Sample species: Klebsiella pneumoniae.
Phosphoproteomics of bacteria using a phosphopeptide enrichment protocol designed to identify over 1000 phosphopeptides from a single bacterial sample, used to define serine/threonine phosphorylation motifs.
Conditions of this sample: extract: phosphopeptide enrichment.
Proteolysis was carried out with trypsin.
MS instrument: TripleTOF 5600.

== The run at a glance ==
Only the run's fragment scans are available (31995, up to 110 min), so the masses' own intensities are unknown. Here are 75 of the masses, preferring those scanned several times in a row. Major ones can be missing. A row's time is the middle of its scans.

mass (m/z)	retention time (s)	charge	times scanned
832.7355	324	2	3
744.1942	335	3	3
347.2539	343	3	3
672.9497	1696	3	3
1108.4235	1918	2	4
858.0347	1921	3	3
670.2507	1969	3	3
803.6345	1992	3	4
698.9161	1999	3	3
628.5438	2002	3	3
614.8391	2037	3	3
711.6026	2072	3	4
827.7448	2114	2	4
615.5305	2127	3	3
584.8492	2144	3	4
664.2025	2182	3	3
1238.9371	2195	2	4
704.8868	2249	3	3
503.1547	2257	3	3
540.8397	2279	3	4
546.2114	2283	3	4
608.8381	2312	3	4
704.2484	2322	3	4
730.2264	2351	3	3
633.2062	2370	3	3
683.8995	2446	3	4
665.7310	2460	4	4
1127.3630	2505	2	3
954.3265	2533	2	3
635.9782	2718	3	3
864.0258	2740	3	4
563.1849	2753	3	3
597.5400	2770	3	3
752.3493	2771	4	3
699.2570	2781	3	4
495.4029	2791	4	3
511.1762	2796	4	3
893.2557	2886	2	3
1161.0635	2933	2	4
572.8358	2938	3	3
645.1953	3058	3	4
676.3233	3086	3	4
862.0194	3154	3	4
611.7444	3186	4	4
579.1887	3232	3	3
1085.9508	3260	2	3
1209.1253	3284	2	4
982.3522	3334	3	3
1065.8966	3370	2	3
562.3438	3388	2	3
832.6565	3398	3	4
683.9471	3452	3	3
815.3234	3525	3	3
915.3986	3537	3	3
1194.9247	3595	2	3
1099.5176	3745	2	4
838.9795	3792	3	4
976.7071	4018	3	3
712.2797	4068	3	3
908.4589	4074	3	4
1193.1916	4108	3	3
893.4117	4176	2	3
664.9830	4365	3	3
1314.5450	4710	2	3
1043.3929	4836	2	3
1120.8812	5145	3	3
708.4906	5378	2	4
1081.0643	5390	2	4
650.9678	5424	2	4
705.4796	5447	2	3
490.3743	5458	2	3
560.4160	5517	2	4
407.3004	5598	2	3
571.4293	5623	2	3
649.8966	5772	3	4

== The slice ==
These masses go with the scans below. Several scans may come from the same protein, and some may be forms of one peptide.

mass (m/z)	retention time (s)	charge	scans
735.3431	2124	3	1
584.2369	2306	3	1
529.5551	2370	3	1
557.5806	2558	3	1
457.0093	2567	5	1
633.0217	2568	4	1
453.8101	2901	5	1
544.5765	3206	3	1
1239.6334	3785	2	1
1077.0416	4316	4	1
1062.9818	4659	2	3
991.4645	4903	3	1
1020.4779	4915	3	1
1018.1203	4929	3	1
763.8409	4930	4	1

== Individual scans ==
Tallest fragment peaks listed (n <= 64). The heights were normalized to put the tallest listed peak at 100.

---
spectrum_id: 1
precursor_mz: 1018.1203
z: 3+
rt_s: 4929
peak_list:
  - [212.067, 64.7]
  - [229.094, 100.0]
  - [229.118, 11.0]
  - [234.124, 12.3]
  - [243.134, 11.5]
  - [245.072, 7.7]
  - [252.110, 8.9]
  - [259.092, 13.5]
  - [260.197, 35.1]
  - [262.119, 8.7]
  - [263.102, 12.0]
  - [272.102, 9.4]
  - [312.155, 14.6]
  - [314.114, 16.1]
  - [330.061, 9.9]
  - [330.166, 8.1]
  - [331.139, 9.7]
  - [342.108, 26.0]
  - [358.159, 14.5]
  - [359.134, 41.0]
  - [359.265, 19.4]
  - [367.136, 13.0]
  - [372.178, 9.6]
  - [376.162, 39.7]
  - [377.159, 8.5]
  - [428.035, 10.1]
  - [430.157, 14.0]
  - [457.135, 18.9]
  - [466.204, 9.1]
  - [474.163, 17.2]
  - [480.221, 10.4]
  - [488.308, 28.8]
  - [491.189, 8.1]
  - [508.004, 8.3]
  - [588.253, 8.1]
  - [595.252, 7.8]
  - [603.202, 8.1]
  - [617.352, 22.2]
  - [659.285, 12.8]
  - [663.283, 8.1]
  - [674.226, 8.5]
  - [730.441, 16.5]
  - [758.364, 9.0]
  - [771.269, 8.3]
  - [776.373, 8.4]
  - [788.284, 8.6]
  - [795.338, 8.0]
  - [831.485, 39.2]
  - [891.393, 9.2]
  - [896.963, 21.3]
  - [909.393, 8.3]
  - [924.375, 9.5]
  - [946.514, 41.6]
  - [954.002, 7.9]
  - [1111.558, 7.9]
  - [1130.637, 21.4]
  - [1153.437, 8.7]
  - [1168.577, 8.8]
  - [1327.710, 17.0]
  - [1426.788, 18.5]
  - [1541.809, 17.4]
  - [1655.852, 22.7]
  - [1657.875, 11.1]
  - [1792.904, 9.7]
Sequence: NNFDENAEDIHNDVS[+79.9663]QLADTLEEVLK - very strong
Assigned peaks:
m/z 260.197: y2
m/z 359.265: y3
m/z 488.308: y4
m/z 617.352: y5
m/z 730.441: y6
m/z 831.485: y7
m/z 946.514: y8
m/z 1130.637: y10
m/z 229.094: b2
m/z 376.162: b3
m/z 491.189: b4
m/z 1327.710: y12-H3PO4
m/z 1426.788: y13-H3PO4
m/z 1541.809: y14-H3PO4
m/z 1655.852: y15-H3PO4
m/z 1792.904: y16-H3PO4
m/z 896.963: y16-H3PO4(2+)
m/z 212.067: b2-NH3
m/z 359.134: b3-NH3
m/z 474.163: b4-NH3
m/z 603.202: b5-NH3
m/z 788.284: b7-NH3
m/z 1153.437: b20-NH3(2+)
m/z 229.118: int. DI
m/z 234.124: int. NF-CO
m/z 243.134: int. LE
m/z 252.110: int. HN
m/z 259.092: int. EE
m/z 262.119: int. NF
m/z 263.102: int. FD
m/z 312.155: int. DTL-H2O
m/z 330.166: int. DTL
m/z 358.159: int. EDI
m/z 367.136: int. HND
m/z 372.178: int. LEE
m/z 430.157: int. DENA
m/z 466.204: int. HNDV
m/z 480.221: int. DIHN

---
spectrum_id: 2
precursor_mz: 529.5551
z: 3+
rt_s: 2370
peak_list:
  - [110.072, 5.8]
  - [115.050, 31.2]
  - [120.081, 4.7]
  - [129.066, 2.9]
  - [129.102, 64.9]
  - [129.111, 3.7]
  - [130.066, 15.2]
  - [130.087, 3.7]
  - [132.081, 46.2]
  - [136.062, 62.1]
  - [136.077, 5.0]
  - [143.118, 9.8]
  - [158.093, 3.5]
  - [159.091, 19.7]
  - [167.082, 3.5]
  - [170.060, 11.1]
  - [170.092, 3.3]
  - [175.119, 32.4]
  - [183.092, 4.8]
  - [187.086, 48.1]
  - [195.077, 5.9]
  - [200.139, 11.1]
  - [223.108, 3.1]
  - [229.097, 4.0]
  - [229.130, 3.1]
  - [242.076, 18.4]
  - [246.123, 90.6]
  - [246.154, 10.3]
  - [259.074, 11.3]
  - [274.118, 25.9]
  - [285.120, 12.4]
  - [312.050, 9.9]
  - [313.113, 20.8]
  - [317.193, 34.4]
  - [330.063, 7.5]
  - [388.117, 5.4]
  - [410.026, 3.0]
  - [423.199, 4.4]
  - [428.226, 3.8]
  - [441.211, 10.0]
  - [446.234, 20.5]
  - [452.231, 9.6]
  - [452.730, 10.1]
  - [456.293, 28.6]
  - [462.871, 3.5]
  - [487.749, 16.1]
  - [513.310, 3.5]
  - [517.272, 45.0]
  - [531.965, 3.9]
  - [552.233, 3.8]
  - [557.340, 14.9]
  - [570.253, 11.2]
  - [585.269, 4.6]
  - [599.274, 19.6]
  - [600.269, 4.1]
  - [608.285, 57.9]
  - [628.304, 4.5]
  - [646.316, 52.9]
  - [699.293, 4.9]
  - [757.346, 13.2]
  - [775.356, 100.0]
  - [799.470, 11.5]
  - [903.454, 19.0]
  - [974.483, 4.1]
Sequence: SWGS[+79.9663]DAKEEAEAAR - very strong
Assigned peaks:
m/z 175.119: y1
m/z 246.154: y2
m/z 317.193: y3
m/z 446.234: y4
m/z 517.272: y5
m/z 646.316: y6
m/z 775.356: y7
m/z 903.454: y8
m/z 452.231: y8(2+)
m/z 974.483: y9
m/z 487.749: y9(2+)
m/z 274.118: b2
m/z 158.093: y1-NH3
m/z 229.130: y2-NH3
m/z 428.226: y4-H2O
m/z 628.304: y6-H2O
m/z 757.346: y7-H2O
m/z 608.285: y12-H3PO4(2+)
m/z 246.123: a2
m/z 200.139: int. AK
m/z 159.091: imm. W
m/z 452.730: y8(2+) iso1

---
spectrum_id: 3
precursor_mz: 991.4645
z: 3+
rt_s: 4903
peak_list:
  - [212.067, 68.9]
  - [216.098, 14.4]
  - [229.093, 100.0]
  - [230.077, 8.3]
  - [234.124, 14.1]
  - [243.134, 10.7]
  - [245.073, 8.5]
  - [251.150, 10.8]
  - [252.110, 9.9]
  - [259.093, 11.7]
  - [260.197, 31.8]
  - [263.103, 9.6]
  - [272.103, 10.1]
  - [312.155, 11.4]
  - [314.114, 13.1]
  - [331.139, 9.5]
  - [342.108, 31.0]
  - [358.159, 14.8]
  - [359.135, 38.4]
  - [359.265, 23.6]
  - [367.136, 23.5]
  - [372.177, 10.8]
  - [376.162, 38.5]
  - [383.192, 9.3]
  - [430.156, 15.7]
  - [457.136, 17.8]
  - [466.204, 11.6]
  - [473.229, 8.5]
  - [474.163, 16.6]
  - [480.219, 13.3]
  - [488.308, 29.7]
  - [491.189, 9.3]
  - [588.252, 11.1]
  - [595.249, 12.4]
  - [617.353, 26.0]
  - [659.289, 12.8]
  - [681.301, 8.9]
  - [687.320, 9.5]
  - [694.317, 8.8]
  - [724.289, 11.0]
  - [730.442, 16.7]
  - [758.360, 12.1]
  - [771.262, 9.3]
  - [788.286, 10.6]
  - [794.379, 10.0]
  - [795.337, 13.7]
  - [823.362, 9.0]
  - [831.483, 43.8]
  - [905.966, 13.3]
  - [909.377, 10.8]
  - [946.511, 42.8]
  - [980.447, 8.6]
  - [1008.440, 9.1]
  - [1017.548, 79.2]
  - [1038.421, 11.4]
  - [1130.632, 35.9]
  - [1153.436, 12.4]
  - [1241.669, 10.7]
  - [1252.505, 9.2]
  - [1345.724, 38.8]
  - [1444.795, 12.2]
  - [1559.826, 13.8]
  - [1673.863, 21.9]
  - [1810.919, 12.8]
Relative to scan 1, this peptide measures about 79.97 Da lighter. The peaks in common include that scan's y2, y3, y4, y5, y6, y7, y8 and y10.
Sequence: NNFDENAEDIHNDVSQLADTLEEVLK - very strong
Assigned peaks:
m/z 260.197: y2
m/z 359.265: y3
m/z 488.308: y4
m/z 617.353: y5
m/z 730.442: y6
m/z 831.483: y7
m/z 946.511: y8
m/z 1017.548: y9
m/z 1130.632: y10
m/z 1345.724: y12
m/z 1444.795: y13
m/z 1559.826: y14
m/z 1673.863: y15
m/z 1810.919: y16
m/z 905.966: y16(2+)
m/z 229.093: b2
m/z 376.162: b3
m/z 491.189: b4
m/z 1241.669: y11-NH3
m/z 212.067: b2-NH3
m/z 359.135: b3-NH3
m/z 474.163: b4-NH3
m/z 788.286: b7-NH3
m/z 216.098: int. SQ
m/z 230.077: int. ND
m/z 243.134: int. LE
m/z 251.150: int. IH
m/z 252.110: int. HN
m/z 259.093: int. EE
m/z 263.103: int. FD
m/z 358.159: int. EDI
m/z 367.136: int. HND
m/z 372.177: int. LEE
m/z 430.156: int. DENA
m/z 466.204: int. HNDV
m/z 480.219: int. DIHN

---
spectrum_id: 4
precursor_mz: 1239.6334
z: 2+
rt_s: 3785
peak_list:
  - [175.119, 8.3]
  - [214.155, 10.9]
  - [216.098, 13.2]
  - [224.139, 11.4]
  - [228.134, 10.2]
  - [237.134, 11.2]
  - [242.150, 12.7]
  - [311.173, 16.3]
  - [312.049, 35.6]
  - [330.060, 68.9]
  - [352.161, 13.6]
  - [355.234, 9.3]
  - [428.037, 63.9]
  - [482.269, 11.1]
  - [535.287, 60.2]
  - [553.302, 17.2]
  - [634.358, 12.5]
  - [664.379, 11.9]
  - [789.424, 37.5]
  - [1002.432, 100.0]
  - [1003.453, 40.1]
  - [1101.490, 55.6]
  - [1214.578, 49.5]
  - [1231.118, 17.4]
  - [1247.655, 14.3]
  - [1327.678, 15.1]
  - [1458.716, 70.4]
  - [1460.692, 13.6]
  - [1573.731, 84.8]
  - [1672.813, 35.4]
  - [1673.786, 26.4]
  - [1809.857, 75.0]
Sequence: QLINTVHVDMLIVPLRDEEDE - very strong
Assigned peaks:
m/z 1002.432: y8
m/z 1101.490: y9
m/z 1214.578: y10
m/z 1327.678: y11
m/z 1458.716: y12
m/z 1573.731: y13
m/z 1672.813: y14
m/z 1809.857: y15
m/z 242.150: b2
m/z 355.234: b3
m/z 224.139: b2-H2O
m/z 553.302: b5-NH3
m/z 789.424: b7-NH3
m/z 1247.655: b11-NH3
m/z 214.155: a2
m/z 1231.118: p-NH3(2+)
m/z 216.098: int. NT
m/z 228.134: int. IN
m/z 237.134: int. VH
m/z 352.161: int. HVD
m/z 482.269: int. PLRD

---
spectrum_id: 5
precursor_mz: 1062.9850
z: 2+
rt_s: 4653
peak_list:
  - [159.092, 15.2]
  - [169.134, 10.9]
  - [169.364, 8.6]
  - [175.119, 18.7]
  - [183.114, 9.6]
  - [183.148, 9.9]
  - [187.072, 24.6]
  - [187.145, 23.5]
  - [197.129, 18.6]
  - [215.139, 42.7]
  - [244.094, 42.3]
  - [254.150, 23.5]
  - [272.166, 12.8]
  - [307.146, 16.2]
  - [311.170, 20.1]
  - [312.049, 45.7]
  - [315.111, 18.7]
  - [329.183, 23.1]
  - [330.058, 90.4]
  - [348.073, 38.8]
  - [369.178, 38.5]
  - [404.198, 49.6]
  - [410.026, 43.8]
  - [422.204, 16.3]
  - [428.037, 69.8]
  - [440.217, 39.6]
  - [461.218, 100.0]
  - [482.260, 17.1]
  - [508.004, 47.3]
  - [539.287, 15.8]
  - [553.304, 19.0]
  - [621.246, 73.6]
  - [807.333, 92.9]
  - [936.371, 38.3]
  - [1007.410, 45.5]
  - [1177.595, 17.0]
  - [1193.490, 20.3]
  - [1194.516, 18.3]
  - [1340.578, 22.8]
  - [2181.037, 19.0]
Sequence: ADGLTLVDFWAEWC[+57.0215]GPC[+57.0215]K - very strong
Assigned peaks:
m/z 307.146: y2
m/z 404.198: y3
m/z 461.218: y4
m/z 621.246: y5
m/z 807.333: y6
m/z 936.371: y7
m/z 1007.410: y8
m/z 1193.490: y9
m/z 1340.578: y10
m/z 187.072: b2
m/z 244.094: b3
m/z 440.217: b5-H2O
m/z 553.304: b6-H2O
m/z 187.145: int. LT-CO
m/z 197.129: int. LT-H2O
m/z 215.139: int. LT
m/z 315.111: int. C[+57.0215]GP
m/z 159.092: imm. W

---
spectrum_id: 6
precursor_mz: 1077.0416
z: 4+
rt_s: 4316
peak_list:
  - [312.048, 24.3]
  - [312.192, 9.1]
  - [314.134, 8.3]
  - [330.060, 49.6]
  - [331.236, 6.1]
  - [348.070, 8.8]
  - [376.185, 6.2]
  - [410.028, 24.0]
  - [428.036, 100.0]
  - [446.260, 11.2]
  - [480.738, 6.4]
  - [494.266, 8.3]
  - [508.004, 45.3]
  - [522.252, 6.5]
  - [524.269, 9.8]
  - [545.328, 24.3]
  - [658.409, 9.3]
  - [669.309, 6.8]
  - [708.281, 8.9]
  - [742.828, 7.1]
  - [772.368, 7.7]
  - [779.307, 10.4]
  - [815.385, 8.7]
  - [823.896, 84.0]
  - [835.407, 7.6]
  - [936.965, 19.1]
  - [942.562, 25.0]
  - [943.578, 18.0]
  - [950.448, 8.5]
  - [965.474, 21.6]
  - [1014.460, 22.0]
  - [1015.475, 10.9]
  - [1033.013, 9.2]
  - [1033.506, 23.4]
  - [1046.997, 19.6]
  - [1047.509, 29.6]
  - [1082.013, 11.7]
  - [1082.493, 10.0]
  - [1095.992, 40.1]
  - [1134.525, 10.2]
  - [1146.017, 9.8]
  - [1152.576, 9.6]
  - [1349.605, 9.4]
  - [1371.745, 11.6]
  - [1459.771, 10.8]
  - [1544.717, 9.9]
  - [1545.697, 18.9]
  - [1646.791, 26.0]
Sequence: RIS[+79.9663]EETHHALTELSTNAGYPITETLSGSGDLGQVLVDAIK via the M+2 peak - weak / RISEET[+79.9663]HHALTELSTNAGYPITETLSGSGDLGQVLVDAIK via the M+2 peak - very weak
Assigned peaks, taking the likeliest candidate:
m/z 331.236: y3
m/z 446.260: y4
m/z 545.328: y5
m/z 658.409: y6
m/z 942.562: y9
m/z 1371.745: y14
m/z 742.828: b12(2+)
m/z 1014.460: b18(2+)
m/z 1095.992: b19(2+)
m/z 835.407: b7-H3PO4
m/z 522.252: b9-H3PO4(2+)
m/z 936.965: b17-H3PO4(2+)
m/z 965.474: b18-H3PO4(2+)
m/z 1046.997: b19-H3PO4(2+)
m/z 312.192: int. PIT

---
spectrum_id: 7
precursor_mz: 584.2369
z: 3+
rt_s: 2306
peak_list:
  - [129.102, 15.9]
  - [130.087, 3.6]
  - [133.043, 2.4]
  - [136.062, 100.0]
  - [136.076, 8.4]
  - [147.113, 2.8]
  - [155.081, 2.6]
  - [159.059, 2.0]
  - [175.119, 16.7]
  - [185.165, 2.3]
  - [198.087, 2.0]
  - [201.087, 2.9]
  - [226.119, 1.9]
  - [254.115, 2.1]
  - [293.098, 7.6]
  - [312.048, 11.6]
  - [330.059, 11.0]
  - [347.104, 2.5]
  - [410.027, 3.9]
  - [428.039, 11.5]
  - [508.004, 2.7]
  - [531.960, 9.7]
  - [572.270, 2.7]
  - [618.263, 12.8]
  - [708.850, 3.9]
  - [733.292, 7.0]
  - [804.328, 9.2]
Sequence: QAAC[+57.0215]DALGC[+57.0215]ADTY[+79.9663]VR - strong / QAAC[+57.0215]DALGC[+57.0215]ADT[+79.9663]YVR - very weak
Assigned peaks, taking the likeliest candidate:
m/z 175.119: y1
m/z 618.263: y4
m/z 733.292: y5
m/z 804.328: y6
m/z 254.115: b3-NH3
m/z 347.104: int. AC[+57.0215]D
m/z 133.043: imm. C(cam)
m/z 136.076: imm. Y

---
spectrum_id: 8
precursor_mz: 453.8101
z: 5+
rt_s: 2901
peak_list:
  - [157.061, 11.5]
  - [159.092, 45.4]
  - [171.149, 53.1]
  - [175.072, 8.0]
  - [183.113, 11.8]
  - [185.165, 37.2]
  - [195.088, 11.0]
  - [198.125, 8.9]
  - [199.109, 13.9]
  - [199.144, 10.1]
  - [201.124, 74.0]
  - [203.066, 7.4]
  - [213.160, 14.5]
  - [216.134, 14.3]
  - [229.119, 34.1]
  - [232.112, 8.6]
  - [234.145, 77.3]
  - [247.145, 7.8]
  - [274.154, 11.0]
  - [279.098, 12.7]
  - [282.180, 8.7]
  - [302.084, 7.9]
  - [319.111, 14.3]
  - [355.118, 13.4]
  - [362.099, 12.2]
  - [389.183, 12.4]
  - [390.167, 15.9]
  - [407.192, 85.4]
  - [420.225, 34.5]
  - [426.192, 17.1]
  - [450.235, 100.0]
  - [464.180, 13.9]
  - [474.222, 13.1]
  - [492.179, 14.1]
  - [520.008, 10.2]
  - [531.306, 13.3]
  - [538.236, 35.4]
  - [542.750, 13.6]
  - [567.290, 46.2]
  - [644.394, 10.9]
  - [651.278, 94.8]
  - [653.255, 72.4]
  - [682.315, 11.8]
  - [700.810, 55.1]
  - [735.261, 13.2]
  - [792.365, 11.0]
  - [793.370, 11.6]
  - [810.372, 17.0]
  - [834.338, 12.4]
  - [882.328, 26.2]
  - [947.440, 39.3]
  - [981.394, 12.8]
Sequence: KYDMDLVVC[+57.0215]GHHQDFWSK - very strong
Assigned peaks:
m/z 234.145: y2
m/z 420.225: y3
m/z 567.290: y4
m/z 682.315: y5
m/z 810.372: y6
m/z 947.440: y7
m/z 474.222: y7(2+)
m/z 542.750: y8(2+)
m/z 651.278: y10(2+)
m/z 700.810: y11(2+)
m/z 407.192: b3
m/z 538.236: b4
m/z 653.255: b5
m/z 792.365: b13(2+)
m/z 216.134: y2-H2O
m/z 274.154: b2-H2O
m/z 389.183: b3-H2O
m/z 390.167: b3-NH3
m/z 171.149: int. VV-CO
m/z 185.165: int. LV-CO
m/z 195.088: int. GH
m/z 199.144: int. VV
m/z 201.124: int. DL-CO
m/z 213.160: int. LV
m/z 229.119: int. DL
m/z 279.098: int. YD
m/z 355.118: int. C[+57.0215]GH
m/z 362.099: int. DMD
m/z 492.179: int. C[+57.0215]GHH
m/z 159.092: imm. W

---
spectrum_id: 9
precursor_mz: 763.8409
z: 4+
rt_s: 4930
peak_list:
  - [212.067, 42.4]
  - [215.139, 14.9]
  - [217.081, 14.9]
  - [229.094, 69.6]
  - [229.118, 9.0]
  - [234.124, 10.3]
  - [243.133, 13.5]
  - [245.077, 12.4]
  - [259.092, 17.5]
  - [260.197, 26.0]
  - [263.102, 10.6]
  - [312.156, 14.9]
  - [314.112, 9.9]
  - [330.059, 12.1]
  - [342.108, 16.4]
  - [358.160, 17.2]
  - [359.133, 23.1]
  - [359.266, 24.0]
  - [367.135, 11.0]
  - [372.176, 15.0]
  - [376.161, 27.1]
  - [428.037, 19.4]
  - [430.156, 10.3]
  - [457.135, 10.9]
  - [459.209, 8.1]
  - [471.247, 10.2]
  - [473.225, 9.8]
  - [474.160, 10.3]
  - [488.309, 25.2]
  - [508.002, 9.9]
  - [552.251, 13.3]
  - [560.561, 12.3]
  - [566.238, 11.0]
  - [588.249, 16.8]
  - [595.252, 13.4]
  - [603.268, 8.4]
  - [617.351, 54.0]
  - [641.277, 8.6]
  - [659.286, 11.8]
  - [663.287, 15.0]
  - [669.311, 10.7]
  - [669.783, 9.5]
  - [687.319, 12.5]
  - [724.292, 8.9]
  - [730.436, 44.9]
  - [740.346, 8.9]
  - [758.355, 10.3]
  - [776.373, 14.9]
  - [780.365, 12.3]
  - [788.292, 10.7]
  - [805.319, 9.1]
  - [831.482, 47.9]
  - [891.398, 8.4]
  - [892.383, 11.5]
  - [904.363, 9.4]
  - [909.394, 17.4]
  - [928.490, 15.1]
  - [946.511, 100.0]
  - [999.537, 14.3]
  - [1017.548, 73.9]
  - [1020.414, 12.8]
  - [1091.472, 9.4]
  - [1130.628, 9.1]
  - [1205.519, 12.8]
The same neutral mass as scan 1, in a different charge state and at about the same time. The peaks in common include that scan's y2, y3, y4, y5, y6, y7, y8 and y10.
Sequence: NNFDENAEDIHNDVS[+79.9663]QLADTLEEVLK - strong
Assigned peaks:
m/z 260.197: y2
m/z 359.266: y3
m/z 488.309: y4
m/z 617.351: y5
m/z 730.436: y6
m/z 831.482: y7
m/z 946.511: y8
m/z 1017.548: y9
m/z 1130.628: y10
m/z 229.094: b2
m/z 376.161: b3
m/z 805.319: b7
m/z 999.537: y9-H2O
m/z 212.067: b2-NH3
m/z 359.133: b3-NH3
m/z 474.160: b4-NH3
m/z 788.292: b7-NH3
m/z 215.139: int. TL
m/z 217.081: int. DT
m/z 229.118: int. DI
m/z 243.133: int. LE
m/z 245.077: int. DE
m/z 259.092: int. EE
m/z 263.102: int. FD
m/z 358.160: int. EDI
m/z 367.135: int. HND
m/z 372.176: int. LEE
m/z 430.156: int. DENA
m/z 459.209: int. DTLE
m/z 471.247: int. LEEV
m/z 473.225: int. TLEE

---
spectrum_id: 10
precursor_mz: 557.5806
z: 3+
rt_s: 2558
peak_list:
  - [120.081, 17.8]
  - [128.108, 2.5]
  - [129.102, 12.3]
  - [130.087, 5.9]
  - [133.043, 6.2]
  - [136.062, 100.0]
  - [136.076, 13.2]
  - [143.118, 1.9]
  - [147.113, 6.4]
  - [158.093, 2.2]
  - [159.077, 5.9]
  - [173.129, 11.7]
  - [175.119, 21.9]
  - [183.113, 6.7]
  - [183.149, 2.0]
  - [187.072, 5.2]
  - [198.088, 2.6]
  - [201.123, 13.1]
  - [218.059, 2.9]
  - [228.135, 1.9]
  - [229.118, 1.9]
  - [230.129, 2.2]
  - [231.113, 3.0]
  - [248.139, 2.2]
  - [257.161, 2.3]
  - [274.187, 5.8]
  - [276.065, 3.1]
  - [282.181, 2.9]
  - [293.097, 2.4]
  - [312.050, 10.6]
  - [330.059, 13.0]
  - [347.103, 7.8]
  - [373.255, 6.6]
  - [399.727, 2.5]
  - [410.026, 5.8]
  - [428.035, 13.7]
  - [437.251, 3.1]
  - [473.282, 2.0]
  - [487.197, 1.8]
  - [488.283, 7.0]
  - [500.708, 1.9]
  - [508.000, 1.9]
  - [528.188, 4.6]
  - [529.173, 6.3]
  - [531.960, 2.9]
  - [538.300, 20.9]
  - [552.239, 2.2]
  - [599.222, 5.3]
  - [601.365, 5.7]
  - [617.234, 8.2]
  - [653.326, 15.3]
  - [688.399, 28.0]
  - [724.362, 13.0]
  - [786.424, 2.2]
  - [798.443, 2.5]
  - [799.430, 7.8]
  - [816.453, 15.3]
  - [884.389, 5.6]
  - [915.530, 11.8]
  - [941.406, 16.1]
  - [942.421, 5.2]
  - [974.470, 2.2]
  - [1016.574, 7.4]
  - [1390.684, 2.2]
Compared with scan 7, this peptide measures about 79.97 Da lighter. Shared peaks include that scan's y1. Shifted by that mass: that scan's y4 to 538.300, y5 to 653.326, y6 to 724.362.
Sequence: QAAC[+57.0215]DALGC[+57.0215]ADTYVR - very strong
Assigned peaks:
m/z 175.119: y1
m/z 274.187: y2
m/z 437.251: y3
m/z 538.300: y4
m/z 653.326: y5
m/z 724.362: y6
m/z 884.389: y7
m/z 941.406: y8
m/z 617.234: b6
m/z 158.093: y1-NH3
m/z 257.161: y2-NH3
m/z 528.188: b5-H2O
m/z 529.173: b5-NH3
m/z 599.222: b6-H2O
m/z 347.103: int. AC[+57.0215]D
m/z 133.043: imm. C(cam)
m/z 136.076: imm. Y

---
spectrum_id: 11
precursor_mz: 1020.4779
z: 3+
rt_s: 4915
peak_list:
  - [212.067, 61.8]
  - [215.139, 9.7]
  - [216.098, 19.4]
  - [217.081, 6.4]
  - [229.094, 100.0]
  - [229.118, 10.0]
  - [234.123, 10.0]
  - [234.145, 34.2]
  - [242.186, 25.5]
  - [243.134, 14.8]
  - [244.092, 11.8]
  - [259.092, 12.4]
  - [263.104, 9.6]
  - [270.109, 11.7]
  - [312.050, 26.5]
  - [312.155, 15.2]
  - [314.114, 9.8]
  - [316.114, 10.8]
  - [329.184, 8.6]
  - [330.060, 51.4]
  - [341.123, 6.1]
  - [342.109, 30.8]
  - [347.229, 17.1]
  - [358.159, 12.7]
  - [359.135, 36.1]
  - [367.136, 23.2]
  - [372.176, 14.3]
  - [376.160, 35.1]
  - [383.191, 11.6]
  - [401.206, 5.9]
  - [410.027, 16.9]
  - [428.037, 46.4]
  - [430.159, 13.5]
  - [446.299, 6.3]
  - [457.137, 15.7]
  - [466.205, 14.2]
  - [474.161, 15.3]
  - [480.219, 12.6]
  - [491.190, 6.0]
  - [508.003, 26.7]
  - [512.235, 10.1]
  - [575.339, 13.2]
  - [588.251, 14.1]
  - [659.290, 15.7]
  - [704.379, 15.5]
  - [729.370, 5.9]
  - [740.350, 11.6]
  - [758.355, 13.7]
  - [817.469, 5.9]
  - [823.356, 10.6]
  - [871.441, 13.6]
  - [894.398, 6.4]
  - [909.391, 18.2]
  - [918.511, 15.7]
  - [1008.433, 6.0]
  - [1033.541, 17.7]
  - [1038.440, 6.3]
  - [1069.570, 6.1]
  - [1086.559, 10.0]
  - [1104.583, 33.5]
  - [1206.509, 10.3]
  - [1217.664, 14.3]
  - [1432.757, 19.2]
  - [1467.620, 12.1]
Against scan 3, this peptide measures about 87.04 Da heavier. The peaks in common include scan 3's b2, b3 and b4. Shifted by that mass: scan 3's y2 to 347.229 (y3 here), y3 to 446.299 (y4 here), y4 to 575.339 (y5 here), y5 to 704.379 (y6 here), y6 to 817.469 (y7 here).
Sequence: NNFDENAEDIHNDVSQLADTLEEVLKS - very strong
Assigned peaks:
m/z 234.145: y2
m/z 347.229: y3
m/z 446.299: y4
m/z 575.339: y5
m/z 704.379: y6
m/z 817.469: y7
m/z 918.511: y8
m/z 1033.541: y9
m/z 1104.583: y10
m/z 1217.664: y11
m/z 1432.757: y13
m/z 229.094: b2
m/z 376.160: b3
m/z 491.190: b4
m/z 215.139: y4-NH3(2+)
m/z 1086.559: y10-H2O
m/z 212.067: b2-NH3
m/z 359.135: b3-NH3
m/z 474.161: b4-NH3
m/z 216.098: int. SQ
m/z 217.081: int. DT
m/z 229.118: int. DI
m/z 242.186: int. LK
m/z 243.134: int. LE
m/z 244.092: int. EN
m/z 259.092: int. EE
m/z 263.104: int. FD
m/z 316.114: int. AED
m/z 329.184: int. SQL
m/z 358.159: int. EDI
m/z 367.136: int. HND
m/z 372.176: int. LEE
m/z 401.206: int. LADT
m/z 430.159: int. DENA
m/z 466.205: int. HNDV
m/z 480.219: int. DIHN

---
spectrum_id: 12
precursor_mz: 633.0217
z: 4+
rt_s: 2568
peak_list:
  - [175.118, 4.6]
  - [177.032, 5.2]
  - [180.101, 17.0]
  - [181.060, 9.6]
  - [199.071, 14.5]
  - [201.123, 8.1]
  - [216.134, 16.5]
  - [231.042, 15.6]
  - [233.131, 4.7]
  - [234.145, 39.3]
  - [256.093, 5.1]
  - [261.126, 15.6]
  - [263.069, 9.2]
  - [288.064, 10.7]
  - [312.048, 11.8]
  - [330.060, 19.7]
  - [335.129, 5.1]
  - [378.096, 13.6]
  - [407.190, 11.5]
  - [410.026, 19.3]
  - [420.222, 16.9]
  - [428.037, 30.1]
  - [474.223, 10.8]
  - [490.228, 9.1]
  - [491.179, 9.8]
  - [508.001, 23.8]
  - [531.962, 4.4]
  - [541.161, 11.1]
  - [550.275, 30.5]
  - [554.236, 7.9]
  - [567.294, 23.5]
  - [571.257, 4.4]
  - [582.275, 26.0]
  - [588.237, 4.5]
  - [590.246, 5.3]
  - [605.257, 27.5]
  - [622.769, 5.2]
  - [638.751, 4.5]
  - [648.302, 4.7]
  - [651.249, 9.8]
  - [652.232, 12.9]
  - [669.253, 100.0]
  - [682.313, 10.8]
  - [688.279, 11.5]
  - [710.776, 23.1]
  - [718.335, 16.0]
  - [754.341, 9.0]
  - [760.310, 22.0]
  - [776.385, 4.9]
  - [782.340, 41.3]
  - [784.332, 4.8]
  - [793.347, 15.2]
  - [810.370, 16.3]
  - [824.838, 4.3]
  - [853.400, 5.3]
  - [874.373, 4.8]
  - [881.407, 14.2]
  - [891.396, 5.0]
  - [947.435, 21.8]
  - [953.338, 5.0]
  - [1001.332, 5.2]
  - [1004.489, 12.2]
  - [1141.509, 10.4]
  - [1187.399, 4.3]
Relative to scan 8, the neutral mass is about 264.04 Da heavier. Shared peaks include scan 8's b3, y2, y3, y4, y5, y6, y7 and y7(2+).
Sequence: KYDM[+15.9949]DLVVC[+305.0682]GHHQDFWSK - moderate
Assigned peaks:
m/z 234.145: y2
m/z 420.222: y3
m/z 567.294: y4
m/z 682.313: y5
m/z 810.370: y6
m/z 947.435: y7
m/z 474.223: y7(2+)
m/z 1141.509: y9
m/z 571.257: y9(2+)
m/z 824.838: y11(2+)
m/z 874.373: y12(2+)
m/z 407.190: b3
m/z 554.236: b4
m/z 669.253: b5
m/z 335.129: b5(2+)
m/z 782.340: b6
m/z 881.407: b7
m/z 216.134: y2-H2O
m/z 550.275: y4-NH3
m/z 793.347: y6-NH3
m/z 490.228: b4-CH4SO
m/z 605.257: b5-CH4SO
m/z 651.249: b5-H2O
m/z 652.232: b5-NH3
m/z 718.335: b6-CH4SO
m/z 754.341: a6
m/z 263.069: int. DM[+15.9949]
m/z 378.096: int. DM[+15.9949]D
m/z 491.179: int. DM[+15.9949]DL
m/z 541.161: int. YDM[+15.9949]D

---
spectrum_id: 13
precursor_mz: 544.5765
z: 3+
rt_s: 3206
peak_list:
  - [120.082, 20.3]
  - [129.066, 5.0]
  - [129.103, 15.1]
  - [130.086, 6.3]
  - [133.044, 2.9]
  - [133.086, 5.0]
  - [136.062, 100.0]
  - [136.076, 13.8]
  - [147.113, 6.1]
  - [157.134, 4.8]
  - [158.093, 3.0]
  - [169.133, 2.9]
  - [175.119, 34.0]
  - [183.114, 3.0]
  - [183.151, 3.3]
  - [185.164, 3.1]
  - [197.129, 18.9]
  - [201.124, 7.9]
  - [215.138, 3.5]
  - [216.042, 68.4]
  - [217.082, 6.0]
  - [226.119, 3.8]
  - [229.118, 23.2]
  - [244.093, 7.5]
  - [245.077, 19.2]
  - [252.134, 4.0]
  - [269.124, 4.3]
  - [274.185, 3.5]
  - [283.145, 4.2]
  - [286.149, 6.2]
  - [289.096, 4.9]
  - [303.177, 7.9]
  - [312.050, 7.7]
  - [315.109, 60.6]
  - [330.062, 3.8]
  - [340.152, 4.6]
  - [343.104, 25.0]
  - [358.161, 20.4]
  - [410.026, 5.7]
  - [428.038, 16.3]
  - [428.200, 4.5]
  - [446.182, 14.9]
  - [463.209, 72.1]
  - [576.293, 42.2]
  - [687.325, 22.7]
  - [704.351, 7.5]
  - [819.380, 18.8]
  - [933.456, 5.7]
Sequence: Y[+79.9663]VIDELDQIC[+57.0215]QR - very strong
Assigned peaks:
m/z 175.119: y1
m/z 303.177: y2
m/z 463.209: y3
m/z 576.293: y4
m/z 704.351: y5
m/z 819.380: y6
m/z 343.104: b2
m/z 158.093: y1-NH3
m/z 286.149: y2-NH3
m/z 446.182: y3-NH3
m/z 687.325: y5-NH3
m/z 216.042: a1
m/z 315.109: a2
m/z 201.124: int. ID-CO
m/z 217.082: int. DE-CO
m/z 229.118: int. ID
m/z 244.093: int. DQ
m/z 245.077: int. DE
m/z 289.096: int. C[+57.0215]Q
m/z 340.152: int. IDE-H2O
m/z 358.161: int. IDE
m/z 133.044: imm. C(cam)
m/z 136.076: imm. Y

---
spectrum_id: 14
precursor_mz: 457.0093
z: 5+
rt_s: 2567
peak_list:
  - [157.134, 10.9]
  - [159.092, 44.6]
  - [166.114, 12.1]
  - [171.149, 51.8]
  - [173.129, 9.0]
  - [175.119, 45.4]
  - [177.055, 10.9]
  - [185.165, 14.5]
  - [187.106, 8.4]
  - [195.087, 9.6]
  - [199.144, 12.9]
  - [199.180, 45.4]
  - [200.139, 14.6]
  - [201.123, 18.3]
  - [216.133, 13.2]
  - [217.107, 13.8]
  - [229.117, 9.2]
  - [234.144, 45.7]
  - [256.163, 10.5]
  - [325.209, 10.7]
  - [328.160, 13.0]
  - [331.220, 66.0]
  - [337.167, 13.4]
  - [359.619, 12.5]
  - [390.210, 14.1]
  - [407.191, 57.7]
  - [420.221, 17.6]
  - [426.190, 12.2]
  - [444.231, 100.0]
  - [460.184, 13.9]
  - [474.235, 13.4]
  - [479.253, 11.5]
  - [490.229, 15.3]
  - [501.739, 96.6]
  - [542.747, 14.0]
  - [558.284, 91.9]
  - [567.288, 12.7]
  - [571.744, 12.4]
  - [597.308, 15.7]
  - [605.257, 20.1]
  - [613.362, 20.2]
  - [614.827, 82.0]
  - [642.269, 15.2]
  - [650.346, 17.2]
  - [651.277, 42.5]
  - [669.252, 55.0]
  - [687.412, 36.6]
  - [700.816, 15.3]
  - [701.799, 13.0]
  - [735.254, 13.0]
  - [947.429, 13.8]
Compared with scan 8, this peptide measures about 16.00 Da heavier. The peaks in common include scan 8's b3, y2, y3, y4, y7, y8(2+), y10(2+) and y11(2+). Shifted by that mass: that scan's b5 to 669.252.
Sequence: KYDM[+15.9949]DLVVC[+57.0215]GHHQDFWSK - very strong
Assigned peaks:
m/z 234.144: y2
m/z 420.221: y3
m/z 567.288: y4
m/z 947.429: y7
m/z 542.747: y8(2+)
m/z 651.277: y10(2+)
m/z 700.816: y11(2+)
m/z 407.191: b3
m/z 669.252: b5
m/z 216.133: y2-H2O
m/z 642.269: y10-H2O(2+)
m/z 490.229: b4-CH4SO
m/z 605.257: b5-CH4SO
m/z 159.092: imm. W

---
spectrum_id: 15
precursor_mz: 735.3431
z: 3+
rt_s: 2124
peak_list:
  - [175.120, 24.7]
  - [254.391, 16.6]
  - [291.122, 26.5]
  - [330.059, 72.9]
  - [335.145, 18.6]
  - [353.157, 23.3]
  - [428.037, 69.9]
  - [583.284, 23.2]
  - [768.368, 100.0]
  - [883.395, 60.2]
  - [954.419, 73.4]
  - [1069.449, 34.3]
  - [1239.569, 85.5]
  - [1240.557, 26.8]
Sequence: NTHFQTVHGLDADGQYSSAR - strong
Assigned peaks:
m/z 175.120: y1
m/z 583.284: y5
m/z 768.368: y7
m/z 883.395: y8
m/z 954.419: y9
m/z 1069.449: y10
m/z 1239.569: y12
m/z 353.157: b3
m/z 335.145: b3-H2O

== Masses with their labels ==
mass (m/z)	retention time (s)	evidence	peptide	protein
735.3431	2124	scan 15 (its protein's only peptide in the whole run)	NTHFQTVHGLDADGQYSSAR	dacA (rests on one peptide)
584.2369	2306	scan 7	QAAC[+57.0215]DALGC[+57.0215]ADTY[+79.9663]VR (site uncertain)	Membrane protein (A0A2X3CV86)
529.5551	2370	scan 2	SWGS[+79.9663]DAKEEAEAAR	Membrane protein (A0A2X3CV86)
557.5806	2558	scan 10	QAAC[+57.0215]DALGC[+57.0215]ADTYVR	Membrane protein (A0A2X3CV86)
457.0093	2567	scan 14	KYDM[+15.9949]DLVVC[+57.0215]GHHQDFWSK	uspA
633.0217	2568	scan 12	KYDM[+15.9949]DLVVC[+305.0682]GHHQDFWSK (uncertain)	uspA, if the peptide is right
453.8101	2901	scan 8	KYDMDLVVC[+57.0215]GHHQDFWSK	uspA
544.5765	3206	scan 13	Y[+79.9663]VIDELDQIC[+57.0215]QR	KPN78578_01770
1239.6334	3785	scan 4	QLINTVHVDMLIVPLRDEEDE	uspA
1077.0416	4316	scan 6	RIS[+79.9663]EETHHALTELSTNAGYPITETLSGSGDLGQVLVDAIK via the M+2 peak (uncertain)	uspA, if the peptide is right
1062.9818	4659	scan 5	ADGLTLVDFWAEWC[+57.0215]GPC[+57.0215]K	trxA
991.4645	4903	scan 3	NNFDENAEDIHNDVSQLADTLEEVLK	Membrane protein (A0A2X3CV86)
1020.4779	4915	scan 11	NNFDENAEDIHNDVSQLADTLEEVLKS	Membrane protein (A0A2X3CV86)
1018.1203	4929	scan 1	NNFDENAEDIHNDVS[+79.9663]QLADTLEEVLK	Membrane protein (A0A2X3CV86)
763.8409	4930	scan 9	NNFDENAEDIHNDVS[+79.9663]QLADTLEEVLK	Membrane protein (A0A2X3CV86)

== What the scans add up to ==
- Scans 1, 2, 3, 7, 9, 10 and 11: 4 peptides of Membrane protein (elaB_2, A0A2X3CV86). These scans cover residues 22-61 and 90-104 of its 129 residues.
- Scans 4, 8 and 14: 2 peptides of Universal stress protein (uspA, A6TFB3). These scans cover residues 101-118 and 125-145 of its 145 residues. Scans 6 and 12 may belong here too.